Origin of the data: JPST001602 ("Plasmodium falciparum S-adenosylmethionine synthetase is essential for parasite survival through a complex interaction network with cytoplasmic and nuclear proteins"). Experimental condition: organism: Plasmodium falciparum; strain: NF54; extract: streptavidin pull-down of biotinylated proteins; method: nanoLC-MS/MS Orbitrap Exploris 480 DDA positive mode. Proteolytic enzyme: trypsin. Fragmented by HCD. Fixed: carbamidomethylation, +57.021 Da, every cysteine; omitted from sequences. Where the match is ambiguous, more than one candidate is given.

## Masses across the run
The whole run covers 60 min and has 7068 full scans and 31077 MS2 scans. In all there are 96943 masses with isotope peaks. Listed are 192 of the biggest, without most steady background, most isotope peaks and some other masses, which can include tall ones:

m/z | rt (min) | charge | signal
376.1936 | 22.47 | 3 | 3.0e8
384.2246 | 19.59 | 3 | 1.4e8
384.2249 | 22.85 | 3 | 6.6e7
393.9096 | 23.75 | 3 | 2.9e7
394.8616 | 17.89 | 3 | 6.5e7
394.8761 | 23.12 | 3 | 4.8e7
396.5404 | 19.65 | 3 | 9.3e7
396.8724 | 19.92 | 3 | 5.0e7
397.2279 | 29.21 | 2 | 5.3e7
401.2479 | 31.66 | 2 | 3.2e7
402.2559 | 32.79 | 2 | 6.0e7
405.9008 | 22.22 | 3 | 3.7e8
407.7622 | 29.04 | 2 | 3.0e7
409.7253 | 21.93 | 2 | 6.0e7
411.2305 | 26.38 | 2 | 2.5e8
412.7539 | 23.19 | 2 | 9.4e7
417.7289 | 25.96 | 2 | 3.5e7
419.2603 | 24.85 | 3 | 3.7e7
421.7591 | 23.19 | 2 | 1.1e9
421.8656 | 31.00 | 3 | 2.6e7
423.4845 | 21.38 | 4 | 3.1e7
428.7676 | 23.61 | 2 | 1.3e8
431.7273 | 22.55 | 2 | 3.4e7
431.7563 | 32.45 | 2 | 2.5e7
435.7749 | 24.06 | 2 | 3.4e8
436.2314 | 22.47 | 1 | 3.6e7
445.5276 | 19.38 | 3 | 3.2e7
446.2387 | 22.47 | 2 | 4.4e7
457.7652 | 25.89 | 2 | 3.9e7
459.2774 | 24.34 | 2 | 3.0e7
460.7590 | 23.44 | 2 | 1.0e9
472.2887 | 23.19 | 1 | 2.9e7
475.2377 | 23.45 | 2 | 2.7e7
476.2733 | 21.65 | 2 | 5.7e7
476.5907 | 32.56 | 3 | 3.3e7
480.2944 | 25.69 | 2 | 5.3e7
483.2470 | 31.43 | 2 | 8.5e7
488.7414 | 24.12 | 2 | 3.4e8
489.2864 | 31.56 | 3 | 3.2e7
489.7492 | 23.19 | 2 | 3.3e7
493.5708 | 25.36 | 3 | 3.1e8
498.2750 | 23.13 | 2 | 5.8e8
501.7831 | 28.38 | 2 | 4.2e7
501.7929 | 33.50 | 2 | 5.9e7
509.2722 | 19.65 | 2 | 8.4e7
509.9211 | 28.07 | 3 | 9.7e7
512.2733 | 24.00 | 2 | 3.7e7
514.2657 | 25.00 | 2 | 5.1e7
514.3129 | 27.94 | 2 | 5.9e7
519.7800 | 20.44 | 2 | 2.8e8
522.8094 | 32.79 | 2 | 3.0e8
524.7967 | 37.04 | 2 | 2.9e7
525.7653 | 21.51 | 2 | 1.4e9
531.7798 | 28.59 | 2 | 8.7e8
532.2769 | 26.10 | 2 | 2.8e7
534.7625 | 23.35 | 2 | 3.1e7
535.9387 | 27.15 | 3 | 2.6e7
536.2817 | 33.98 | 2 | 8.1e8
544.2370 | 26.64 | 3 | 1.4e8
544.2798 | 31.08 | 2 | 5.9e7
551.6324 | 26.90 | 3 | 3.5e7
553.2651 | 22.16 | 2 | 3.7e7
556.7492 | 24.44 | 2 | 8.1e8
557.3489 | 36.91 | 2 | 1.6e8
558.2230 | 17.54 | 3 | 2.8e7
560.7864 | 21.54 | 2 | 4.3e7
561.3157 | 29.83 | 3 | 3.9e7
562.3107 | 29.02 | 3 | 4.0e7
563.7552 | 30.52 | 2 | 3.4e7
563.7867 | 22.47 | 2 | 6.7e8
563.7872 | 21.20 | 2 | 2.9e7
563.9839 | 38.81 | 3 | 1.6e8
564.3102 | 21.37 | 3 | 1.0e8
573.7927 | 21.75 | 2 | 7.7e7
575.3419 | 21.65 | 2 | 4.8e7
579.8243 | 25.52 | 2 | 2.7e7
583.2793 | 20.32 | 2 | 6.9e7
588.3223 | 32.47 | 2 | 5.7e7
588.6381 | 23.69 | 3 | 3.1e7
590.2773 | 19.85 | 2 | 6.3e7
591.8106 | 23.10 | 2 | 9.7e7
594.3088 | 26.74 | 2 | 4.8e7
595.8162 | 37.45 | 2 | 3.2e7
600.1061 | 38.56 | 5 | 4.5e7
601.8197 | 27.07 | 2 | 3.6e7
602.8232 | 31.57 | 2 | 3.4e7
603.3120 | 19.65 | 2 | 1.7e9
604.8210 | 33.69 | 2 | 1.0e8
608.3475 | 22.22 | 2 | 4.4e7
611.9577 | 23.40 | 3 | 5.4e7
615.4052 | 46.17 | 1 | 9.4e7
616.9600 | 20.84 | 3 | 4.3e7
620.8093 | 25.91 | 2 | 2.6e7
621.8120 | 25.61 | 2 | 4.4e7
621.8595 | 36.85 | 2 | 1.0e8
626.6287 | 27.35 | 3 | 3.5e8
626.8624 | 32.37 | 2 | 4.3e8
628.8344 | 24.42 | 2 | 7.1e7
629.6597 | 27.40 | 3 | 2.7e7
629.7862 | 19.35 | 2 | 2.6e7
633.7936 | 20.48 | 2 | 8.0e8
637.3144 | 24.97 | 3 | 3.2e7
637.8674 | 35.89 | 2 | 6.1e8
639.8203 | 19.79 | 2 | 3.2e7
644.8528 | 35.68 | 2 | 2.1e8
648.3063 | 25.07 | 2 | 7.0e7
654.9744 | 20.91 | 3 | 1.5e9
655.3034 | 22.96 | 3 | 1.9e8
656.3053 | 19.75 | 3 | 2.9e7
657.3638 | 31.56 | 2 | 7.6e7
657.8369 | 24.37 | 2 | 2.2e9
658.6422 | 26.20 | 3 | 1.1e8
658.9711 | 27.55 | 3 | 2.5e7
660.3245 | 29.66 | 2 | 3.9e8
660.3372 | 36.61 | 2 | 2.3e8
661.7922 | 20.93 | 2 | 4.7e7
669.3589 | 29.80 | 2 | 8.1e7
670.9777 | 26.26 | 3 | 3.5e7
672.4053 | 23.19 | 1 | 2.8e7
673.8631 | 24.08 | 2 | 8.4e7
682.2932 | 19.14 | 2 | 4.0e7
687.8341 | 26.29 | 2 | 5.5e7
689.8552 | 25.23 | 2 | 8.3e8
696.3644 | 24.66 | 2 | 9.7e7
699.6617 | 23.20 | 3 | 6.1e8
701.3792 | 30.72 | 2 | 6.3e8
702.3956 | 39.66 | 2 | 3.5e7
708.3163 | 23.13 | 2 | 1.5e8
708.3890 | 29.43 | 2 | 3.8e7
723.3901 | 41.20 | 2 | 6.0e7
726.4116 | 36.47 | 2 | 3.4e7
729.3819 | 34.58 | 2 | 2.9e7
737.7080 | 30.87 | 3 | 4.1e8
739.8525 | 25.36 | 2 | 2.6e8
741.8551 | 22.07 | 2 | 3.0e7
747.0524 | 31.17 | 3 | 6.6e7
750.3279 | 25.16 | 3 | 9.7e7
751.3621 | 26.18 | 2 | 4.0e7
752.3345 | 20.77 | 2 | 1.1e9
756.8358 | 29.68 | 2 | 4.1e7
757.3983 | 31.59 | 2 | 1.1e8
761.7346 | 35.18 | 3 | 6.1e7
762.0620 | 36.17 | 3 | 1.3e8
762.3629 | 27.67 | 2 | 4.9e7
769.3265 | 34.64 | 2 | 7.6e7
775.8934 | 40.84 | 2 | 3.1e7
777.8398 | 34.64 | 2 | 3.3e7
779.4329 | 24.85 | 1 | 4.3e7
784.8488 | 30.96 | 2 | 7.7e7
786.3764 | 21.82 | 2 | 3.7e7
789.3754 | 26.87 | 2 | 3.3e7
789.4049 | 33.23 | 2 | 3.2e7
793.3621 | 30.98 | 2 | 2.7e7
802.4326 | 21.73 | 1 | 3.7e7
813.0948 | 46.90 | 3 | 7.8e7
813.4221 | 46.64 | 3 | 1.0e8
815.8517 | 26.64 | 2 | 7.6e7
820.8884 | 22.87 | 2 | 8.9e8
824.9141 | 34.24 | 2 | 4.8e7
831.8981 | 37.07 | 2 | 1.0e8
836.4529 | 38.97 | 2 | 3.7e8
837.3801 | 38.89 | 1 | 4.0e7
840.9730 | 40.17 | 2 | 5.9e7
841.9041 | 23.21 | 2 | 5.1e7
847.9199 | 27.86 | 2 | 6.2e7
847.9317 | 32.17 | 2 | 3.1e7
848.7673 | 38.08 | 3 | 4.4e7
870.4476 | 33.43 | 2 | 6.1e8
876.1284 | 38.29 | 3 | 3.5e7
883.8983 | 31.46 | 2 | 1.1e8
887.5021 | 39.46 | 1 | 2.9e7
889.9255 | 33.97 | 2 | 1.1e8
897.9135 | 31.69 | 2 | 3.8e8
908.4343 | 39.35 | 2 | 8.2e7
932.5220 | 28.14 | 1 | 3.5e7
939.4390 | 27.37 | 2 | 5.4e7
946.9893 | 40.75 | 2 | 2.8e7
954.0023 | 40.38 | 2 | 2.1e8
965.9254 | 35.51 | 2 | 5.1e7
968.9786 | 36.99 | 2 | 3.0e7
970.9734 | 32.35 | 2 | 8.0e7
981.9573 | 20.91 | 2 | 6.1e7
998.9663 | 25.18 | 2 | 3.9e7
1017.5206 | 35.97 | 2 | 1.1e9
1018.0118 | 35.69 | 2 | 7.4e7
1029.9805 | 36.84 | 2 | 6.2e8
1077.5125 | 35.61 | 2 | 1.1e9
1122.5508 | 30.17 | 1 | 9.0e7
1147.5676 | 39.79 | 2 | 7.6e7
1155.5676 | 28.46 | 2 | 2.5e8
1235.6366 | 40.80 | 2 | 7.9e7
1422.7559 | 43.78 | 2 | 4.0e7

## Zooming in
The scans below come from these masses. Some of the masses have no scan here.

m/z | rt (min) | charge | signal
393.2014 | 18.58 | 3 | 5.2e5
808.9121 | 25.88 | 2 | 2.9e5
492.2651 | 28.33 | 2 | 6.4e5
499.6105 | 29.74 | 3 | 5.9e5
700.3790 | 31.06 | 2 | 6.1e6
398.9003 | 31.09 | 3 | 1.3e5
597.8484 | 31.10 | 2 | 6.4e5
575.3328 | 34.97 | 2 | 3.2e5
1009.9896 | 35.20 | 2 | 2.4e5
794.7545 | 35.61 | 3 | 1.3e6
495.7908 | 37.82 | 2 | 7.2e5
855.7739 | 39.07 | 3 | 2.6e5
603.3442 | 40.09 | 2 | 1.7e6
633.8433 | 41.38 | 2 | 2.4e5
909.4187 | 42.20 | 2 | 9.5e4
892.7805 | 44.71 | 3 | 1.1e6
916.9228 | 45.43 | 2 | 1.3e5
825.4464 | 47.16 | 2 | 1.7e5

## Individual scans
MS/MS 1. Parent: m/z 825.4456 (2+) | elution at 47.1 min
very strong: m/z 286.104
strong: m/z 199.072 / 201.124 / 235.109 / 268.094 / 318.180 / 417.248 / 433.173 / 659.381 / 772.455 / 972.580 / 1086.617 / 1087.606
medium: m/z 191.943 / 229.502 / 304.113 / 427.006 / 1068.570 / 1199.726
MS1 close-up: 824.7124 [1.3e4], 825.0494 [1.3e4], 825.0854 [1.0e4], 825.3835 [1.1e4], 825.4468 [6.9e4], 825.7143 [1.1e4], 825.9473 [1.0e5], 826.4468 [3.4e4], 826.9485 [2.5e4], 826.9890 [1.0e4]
Match: DTSFINSLIEIVGNK (very strong, 99%)
Assigned peaks:
  318.180 y3
  417.248 y4
  659.381 y6
  772.455 y7
  972.580 y9
  1086.617 y10
  1199.726 y11
  304.113 b3
  199.072 b2-H2O
  286.104 b3-H2O
  433.173 b4-H2O
  201.124 int. SL
  235.109 int. SF

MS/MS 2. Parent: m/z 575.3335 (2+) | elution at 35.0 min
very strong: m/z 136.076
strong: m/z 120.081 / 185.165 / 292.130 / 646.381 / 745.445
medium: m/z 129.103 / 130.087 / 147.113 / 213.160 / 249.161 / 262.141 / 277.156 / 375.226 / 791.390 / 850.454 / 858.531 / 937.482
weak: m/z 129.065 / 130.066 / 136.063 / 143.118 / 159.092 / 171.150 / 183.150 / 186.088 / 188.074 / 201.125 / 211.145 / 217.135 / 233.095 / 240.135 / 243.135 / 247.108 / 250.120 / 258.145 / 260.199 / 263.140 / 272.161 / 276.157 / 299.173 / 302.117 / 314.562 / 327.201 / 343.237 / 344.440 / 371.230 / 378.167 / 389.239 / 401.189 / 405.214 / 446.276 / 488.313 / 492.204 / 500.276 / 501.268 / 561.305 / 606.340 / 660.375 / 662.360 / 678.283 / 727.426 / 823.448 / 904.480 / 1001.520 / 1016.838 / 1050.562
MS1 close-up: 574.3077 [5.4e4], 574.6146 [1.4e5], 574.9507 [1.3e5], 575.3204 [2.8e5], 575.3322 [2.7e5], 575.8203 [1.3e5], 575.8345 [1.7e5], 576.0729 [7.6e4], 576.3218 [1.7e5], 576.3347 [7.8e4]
Match: GAYLVSAILDK (very strong, 99%)
Assigned peaks:
  147.113 y1
  262.141 y2
  375.226 y3
  488.313 y4
  646.381 y6
  745.445 y7
  858.531 y8
  129.065 b2
  292.130 b3
  405.214 b4
  662.360 b7
  129.103 y1-H2O
  130.087 y1-NH3
  727.426 y7-H2O
  185.165 int. LV-CO
  213.160 int. LV
  240.135 int. VSA-H2O
  249.161 int. YL-CO
  258.145 int. VSA
  272.161 int. SAI
  277.156 int. YL
  371.230 int. LVSA
  136.076 imm Y

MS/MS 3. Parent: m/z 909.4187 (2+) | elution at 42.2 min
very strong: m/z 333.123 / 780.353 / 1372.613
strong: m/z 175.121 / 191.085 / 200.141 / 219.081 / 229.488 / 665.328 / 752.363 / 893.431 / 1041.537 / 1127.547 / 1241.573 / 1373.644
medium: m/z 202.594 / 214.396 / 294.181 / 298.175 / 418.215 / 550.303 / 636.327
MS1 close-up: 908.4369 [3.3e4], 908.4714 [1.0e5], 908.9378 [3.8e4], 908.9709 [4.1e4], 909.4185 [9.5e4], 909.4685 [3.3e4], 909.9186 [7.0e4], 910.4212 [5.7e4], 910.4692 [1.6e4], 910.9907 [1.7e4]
Match: SMNIMNSFIN[Deamidated]DIFDR (very strong, 99%)
Assigned peaks:
  175.121 y1
  550.303 y4
  665.328 y5
  780.353 y6
  893.431 y7
  1127.547 y9
  1241.573 y10
  1372.613 y11
  219.081 b2
  333.123 b3
  191.085 a2

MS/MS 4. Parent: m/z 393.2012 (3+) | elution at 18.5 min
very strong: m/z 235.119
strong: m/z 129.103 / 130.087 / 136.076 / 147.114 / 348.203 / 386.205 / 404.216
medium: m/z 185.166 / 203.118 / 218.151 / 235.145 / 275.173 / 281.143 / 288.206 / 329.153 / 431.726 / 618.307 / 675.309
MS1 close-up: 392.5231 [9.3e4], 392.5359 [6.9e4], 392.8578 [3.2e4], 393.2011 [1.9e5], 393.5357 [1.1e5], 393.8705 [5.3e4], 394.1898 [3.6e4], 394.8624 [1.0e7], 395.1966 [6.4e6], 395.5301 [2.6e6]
Match: PHIPDDVEGAK (very strong, 99%)
Assigned peaks:
  147.114 y1
  218.151 y2
  275.173 y3
  404.216 y4
  618.307 y6
  235.119 b2
  348.203 b3
  675.309 b6
  129.103 y1-H2O
  130.087 y1-NH3
  386.205 y4-H2O
  329.153 b6-H2O++

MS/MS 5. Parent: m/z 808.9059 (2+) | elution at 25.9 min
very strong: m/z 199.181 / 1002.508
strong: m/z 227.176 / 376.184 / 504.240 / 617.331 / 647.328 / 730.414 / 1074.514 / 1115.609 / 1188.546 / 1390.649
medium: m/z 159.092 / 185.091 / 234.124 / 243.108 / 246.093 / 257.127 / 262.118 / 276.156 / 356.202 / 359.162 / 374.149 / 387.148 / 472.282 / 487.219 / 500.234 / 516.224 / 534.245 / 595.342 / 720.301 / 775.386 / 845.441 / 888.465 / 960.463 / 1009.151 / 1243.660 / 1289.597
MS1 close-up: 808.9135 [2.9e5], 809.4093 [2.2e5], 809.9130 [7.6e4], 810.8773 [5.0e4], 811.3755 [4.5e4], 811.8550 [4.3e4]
Match: LLTTNNDDILQNDK (strong, 90%)
Assigned peaks:
  376.184 y3
  504.240 y4
  617.331 y5
  730.414 y6
  845.441 y7
  960.463 y8
  1074.514 y9
  1188.546 y10
  1289.597 y11
  1390.649 y12
  227.176 b2
  359.162 y3-NH3
  487.219 y4-NH3
  199.181 a2
  243.108 int. QN

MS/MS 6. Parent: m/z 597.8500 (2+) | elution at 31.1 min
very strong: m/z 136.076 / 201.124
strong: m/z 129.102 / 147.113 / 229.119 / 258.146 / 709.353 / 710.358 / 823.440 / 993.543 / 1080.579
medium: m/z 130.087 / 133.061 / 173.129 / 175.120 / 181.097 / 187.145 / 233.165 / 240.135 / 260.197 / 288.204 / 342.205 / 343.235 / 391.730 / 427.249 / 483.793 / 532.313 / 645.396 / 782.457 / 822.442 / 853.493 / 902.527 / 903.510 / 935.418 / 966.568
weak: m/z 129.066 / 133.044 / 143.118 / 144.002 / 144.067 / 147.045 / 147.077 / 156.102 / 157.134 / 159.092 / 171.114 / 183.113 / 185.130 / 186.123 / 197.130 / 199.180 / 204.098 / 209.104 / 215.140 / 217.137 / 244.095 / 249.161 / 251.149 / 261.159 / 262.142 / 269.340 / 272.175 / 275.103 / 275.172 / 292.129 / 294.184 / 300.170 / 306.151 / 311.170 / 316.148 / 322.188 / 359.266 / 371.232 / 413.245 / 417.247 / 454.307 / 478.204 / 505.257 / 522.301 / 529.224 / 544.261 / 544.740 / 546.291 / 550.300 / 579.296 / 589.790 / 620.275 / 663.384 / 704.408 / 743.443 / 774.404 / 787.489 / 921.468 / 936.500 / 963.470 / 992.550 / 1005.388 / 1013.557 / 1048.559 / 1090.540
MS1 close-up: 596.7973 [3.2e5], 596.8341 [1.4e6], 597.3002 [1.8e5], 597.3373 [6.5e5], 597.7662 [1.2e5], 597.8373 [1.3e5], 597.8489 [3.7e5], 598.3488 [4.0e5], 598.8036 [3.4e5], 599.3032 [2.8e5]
Match: DILAHLGLSQK (very strong, 99%)
Assigned peaks:
  147.113 y1
  275.172 y2
  532.313 y5
  645.396 y6
  782.457 y7
  391.730 y7++
  853.493 y8
  427.249 y8++
  966.568 y9
  483.793 y9++
  229.119 b2
  342.205 b3
  413.245 b4
  550.300 b5
  663.384 b6
  417.247 b8++
  129.102 y1-H2O
  130.087 y1-NH3
  258.146 y2-NH3
  201.124 a2
  522.301 a5
  322.188 int. LAH
Probably co-isolated: ISGLIYEEIR/2 at m/z 596.83, with y1 175.120, y2 288.204, b4 371.232, y4 546.291, y5 709.353, y6 822.442, y8 992.550

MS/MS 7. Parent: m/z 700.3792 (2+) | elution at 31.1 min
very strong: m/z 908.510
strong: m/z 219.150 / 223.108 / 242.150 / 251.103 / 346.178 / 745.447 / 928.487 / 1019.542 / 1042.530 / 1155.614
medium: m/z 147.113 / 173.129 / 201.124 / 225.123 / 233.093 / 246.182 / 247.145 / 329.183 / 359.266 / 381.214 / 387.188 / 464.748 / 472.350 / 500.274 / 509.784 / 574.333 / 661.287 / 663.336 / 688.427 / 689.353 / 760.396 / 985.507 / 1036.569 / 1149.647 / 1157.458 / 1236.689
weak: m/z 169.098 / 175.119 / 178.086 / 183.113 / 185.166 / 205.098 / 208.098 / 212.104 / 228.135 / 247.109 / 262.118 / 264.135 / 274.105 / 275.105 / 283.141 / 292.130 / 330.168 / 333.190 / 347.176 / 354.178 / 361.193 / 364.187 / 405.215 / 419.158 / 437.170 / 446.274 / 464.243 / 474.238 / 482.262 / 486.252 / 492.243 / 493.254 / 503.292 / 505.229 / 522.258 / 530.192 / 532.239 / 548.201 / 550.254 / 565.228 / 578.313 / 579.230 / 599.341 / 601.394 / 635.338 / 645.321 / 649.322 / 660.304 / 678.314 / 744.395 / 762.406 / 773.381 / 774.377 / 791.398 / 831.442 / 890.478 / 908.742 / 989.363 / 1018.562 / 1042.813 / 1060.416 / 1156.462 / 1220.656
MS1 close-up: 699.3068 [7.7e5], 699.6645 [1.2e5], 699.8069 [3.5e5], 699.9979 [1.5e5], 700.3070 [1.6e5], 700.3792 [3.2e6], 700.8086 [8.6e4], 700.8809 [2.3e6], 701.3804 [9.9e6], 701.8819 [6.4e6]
Match: YSLQYGSEILVK (very strong, 99%)
Assigned peaks:
  147.113 y1
  246.182 y2
  359.266 y3
  472.350 y4
  601.394 y5
  688.427 y6
  745.447 y7
  908.510 y8
  1036.569 y9
  1149.647 y10
  1236.689 y11
  251.103 b2
  364.187 b3
  492.243 b4
  1018.562 y9-H2O
  1019.542 y9-NH3
  509.784 y9-H2O++
  233.093 b2-H2O
  346.178 b3-H2O
  474.238 b4-H2O
  223.108 a2
  173.129 int. SL-CO
  183.113 int. SL-H2O
  201.124 int. SL
  242.150 int. LQ
  264.135 int. QY-CO
  274.105 int. GSE
  292.130 int. QY
  329.183 int. SLQ
  330.168 int. SEI
  387.188 int. GSEI
  405.215 int. LQY
  437.170 int. YGSE

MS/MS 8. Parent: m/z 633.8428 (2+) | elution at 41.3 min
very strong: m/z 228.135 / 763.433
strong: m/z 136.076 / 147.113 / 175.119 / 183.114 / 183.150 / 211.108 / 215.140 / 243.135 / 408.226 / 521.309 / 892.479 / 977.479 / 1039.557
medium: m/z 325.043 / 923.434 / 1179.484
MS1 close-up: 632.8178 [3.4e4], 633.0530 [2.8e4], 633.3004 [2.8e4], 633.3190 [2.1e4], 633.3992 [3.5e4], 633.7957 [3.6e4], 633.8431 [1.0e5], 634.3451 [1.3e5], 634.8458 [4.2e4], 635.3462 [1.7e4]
Match: INFEEILNFK (very strong, 99%)
Assigned peaks:
  147.113 y1
  408.226 y3
  521.309 y4
  763.433 y6
  892.479 y7
  1039.557 y8
  228.135 b2
  211.108 b2-NH3
  215.140 int. EI-CO
  243.135 int. EI

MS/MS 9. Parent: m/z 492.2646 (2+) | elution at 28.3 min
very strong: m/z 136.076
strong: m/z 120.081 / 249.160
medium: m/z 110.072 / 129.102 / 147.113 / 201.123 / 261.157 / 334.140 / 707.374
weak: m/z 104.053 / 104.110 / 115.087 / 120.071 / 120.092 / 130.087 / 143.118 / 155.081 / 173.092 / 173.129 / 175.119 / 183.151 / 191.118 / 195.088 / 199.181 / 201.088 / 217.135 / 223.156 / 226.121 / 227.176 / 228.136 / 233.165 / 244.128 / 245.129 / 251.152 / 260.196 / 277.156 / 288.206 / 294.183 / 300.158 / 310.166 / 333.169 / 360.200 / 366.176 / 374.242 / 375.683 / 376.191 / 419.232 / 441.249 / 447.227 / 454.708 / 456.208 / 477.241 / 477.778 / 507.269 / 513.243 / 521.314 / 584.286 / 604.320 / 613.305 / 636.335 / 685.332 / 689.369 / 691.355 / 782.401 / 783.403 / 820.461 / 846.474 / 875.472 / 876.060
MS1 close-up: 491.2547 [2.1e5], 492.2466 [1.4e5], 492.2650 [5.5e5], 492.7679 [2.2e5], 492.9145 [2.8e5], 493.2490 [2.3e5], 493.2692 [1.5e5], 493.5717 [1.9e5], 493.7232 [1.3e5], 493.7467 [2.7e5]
Match: YLADFINK (very strong, 99%)
Assigned peaks:
  147.113 y1
  261.157 y2
  374.242 y3
  521.314 y4
  636.335 y5
  707.374 y6
  820.461 y7
  277.156 b2
  129.102 y1-H2O
  130.087 y1-NH3
  244.128 y2-NH3
  689.369 y6-H2O
  249.160 a2
  228.136 int. IN
  300.158 int. LAD
  334.140 int. ADF
  376.191 int. DFI
  447.227 int. LADF
  120.081 imm F
  136.076 imm Y

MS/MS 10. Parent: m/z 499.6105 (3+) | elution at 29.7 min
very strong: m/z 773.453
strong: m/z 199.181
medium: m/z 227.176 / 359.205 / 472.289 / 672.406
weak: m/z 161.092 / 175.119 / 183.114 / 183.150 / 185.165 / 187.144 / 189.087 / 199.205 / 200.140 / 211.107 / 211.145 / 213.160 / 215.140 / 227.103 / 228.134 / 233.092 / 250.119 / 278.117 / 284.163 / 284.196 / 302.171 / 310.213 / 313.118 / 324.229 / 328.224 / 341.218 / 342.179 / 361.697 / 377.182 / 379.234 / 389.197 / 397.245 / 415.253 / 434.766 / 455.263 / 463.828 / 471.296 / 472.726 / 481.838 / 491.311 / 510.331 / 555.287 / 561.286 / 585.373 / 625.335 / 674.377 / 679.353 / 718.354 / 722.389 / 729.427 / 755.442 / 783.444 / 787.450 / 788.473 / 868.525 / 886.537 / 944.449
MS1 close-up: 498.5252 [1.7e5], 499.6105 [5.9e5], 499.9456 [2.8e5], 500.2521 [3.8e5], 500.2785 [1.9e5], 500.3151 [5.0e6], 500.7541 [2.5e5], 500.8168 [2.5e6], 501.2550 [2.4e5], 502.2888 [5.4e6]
Match: VLLNIPEYAEHAK (weak, 55%)
Assigned peaks:
  555.287 y5
  718.354 y6
  944.449 y8
  472.726 y8++
  213.160 b2
  200.140 y2-H2O
  185.165 a2

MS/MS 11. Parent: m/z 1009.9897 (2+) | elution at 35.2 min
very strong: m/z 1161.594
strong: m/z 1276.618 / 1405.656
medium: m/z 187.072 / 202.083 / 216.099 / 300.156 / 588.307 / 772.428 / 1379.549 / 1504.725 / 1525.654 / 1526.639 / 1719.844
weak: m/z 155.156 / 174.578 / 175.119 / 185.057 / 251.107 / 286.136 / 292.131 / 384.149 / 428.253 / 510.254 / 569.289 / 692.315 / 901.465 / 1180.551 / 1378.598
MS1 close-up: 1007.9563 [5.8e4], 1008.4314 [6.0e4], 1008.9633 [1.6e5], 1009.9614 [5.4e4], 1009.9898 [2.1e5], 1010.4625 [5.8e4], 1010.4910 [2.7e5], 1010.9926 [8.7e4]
Match: DALSQVEDPYEAINEAVR (very strong, 99%)
Assigned peaks:
  175.119 y1
  588.307 y5
  772.428 y7
  901.465 y8
  1161.594 y10
  1276.618 y11
  1405.656 y12
  1504.725 y13
  1719.844 y15
  187.072 b2
  300.156 b3
  216.099 int. SQ
  428.253 int. LSQV

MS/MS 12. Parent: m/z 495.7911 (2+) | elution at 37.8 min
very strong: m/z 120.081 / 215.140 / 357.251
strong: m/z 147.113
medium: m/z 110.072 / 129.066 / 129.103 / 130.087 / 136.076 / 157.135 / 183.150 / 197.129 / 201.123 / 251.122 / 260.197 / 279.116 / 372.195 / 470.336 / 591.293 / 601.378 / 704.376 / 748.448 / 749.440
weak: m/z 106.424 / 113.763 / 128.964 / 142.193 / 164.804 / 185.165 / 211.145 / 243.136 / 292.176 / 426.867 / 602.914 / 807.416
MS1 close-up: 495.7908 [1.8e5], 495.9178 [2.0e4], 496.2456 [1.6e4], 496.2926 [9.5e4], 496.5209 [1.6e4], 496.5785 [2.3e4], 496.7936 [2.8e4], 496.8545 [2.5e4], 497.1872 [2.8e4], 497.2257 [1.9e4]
Match: EIFMIPLK (very strong, 99%)
Assigned peaks:
  147.113 y1
  260.197 y2
  357.251 y3
  470.336 y4
  601.378 y5
  748.448 y6
  243.136 b2
  129.103 y1-H2O
  130.087 y1-NH3
  372.195 b3-H2O
  215.140 a2
  183.150 int. IP-CO
  211.145 int. IP
  251.122 int. FM-CO
  279.116 int. FM
  120.081 imm F

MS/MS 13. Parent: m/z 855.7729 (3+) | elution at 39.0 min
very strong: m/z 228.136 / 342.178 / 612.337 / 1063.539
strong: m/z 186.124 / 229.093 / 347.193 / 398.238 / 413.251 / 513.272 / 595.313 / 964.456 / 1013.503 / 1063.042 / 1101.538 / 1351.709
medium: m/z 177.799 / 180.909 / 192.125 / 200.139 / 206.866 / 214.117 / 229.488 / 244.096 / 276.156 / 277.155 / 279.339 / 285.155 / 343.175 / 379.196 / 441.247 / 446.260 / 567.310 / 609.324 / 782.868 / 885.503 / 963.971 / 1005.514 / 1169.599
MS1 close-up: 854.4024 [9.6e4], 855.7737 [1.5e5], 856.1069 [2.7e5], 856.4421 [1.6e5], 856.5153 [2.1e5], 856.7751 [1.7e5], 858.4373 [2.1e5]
Match: LNNVVVNENFAHLSEYLYVAEK (very strong, 99%)
Assigned peaks:
  276.156 y2
  347.193 y3
  446.260 y4
  609.324 y5
  1101.538 y9
  1351.709 y11
  963.971 y16++
  1013.503 y17++
  1063.042 y18++
  1169.599 y20++
  228.136 b2
  342.178 b3
  441.247 b4
  200.139 a2
  413.251 a4
  186.124 int. NV-CO
  214.117 int. NV
  229.093 int. NN
  277.155 int. YL
  1063.539 y18++ M+1

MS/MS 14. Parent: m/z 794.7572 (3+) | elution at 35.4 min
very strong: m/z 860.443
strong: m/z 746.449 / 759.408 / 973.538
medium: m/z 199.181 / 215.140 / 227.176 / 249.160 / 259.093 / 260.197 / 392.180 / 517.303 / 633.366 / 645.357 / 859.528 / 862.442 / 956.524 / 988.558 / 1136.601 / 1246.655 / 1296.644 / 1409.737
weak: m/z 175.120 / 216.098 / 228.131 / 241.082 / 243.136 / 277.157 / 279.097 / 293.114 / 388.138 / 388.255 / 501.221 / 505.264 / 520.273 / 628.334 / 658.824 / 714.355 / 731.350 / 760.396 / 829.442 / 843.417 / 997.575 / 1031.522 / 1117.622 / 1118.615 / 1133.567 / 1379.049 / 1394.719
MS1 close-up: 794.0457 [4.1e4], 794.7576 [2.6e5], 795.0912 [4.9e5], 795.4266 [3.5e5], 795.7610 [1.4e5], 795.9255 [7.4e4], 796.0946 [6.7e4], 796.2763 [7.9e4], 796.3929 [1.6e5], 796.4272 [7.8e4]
Match: IKDYLLLEEEYITNQEQIK (very strong, 99%)
Assigned peaks:
  260.197 y2
  388.255 y3
  517.303 y4
  645.357 y5
  759.408 y6
  860.443 y7
  973.538 y8
  1136.601 y9
  520.273 b4
  633.366 b5
  746.449 b6
  859.528 b7
  988.558 b8
  1117.622 b9
  1246.655 b10
  1409.737 b11
  628.334 y5-NH3
  843.417 y7-NH3
  199.181 int. LL-CO
  215.140 int. IT
  216.098 int. TN
  227.176 int. LL
  241.082 int. EE-H2O
  243.136 int. LE
  249.160 int. YL-CO
  259.093 int. EE
  277.157 int. YL
  279.097 int. DY
  293.114 int. EY
  388.138 int. EEE
  392.180 int. DYL
  501.221 int. LEEE
  505.264 int. DYLL

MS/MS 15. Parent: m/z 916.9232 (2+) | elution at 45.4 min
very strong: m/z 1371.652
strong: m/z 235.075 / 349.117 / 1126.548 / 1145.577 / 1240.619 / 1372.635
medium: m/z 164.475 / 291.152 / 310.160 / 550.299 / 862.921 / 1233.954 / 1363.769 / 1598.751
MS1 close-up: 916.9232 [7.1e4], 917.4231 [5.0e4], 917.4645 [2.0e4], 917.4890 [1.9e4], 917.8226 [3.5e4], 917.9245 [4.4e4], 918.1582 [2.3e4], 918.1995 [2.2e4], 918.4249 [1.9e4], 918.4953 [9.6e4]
Match: SM[Oxidation]NIMNSFINDIFDR (strong, 90%)
Assigned peaks:
  550.299 y4
  1126.548 y9
  1240.619 y10
  1371.652 y11
  1598.751 y13
  235.075 b2
  349.117 b3

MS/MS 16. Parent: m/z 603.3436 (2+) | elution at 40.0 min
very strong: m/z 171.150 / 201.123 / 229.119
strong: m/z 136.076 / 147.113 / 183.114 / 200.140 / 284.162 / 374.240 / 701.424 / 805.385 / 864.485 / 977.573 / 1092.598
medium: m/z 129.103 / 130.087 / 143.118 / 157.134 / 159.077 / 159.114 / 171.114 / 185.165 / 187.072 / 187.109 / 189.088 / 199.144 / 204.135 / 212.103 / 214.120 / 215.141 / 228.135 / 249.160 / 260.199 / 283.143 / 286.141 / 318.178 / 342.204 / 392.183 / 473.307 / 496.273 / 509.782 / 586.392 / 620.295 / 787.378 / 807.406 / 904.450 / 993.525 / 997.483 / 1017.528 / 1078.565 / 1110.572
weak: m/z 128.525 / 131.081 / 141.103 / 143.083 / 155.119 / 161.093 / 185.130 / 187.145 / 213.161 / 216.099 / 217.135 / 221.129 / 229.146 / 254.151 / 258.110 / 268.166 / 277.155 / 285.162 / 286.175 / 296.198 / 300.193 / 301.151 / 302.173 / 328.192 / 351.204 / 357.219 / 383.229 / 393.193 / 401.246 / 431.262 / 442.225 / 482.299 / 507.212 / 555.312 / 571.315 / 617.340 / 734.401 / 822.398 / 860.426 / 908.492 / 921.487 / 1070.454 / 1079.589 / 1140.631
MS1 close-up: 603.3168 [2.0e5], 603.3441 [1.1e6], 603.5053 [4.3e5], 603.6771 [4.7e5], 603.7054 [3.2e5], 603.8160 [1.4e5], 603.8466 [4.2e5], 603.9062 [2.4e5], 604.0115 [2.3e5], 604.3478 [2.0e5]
Match: IDLYDLVNIK (very strong, 99%)
Assigned peaks:
  147.113 y1
  260.199 y2
  374.240 y3
  473.307 y4
  586.392 y5
  701.424 y6
  864.485 y7
  977.573 y8
  1092.598 y9
  229.119 b2
  342.204 b3
  620.295 b5
  129.103 y1-H2O
  130.087 y1-NH3
  357.219 y3-NH3
  201.123 a2
  392.183 int. DLY
  507.212 int. DLYD
  136.076 imm Y

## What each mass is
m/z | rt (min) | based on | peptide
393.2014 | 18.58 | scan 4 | PHIPDDVEGAK
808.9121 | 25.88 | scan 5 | LLTTNNDDILQNDK
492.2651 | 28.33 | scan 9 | YLADFINK
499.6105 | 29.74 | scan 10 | VLLNIPEYAEHAK (uncertain)
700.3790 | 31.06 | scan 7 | YSLQYGSEILVK
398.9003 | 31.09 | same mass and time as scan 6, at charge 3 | DILAHLGLSQK
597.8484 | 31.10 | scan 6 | DILAHLGLSQK
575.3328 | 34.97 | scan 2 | GAYLVSAILDK
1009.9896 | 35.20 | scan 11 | DALSQVEDPYEAINEAVR
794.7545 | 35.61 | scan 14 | IKDYLLLEEEYITNQEQIK
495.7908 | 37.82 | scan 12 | EIFMIPLK
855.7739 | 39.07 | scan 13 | LNNVVVNENFAHLSEYLYVAEK
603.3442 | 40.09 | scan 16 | IDLYDLVNIK
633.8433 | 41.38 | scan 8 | INFEEILNFK
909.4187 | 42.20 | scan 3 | SMNIMNSFIN[Deamidated]DIFDR
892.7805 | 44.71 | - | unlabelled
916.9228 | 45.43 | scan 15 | SM[Oxidation]NIMNSFINDIFDR
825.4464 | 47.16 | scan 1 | DTSFINSLIEIVGNK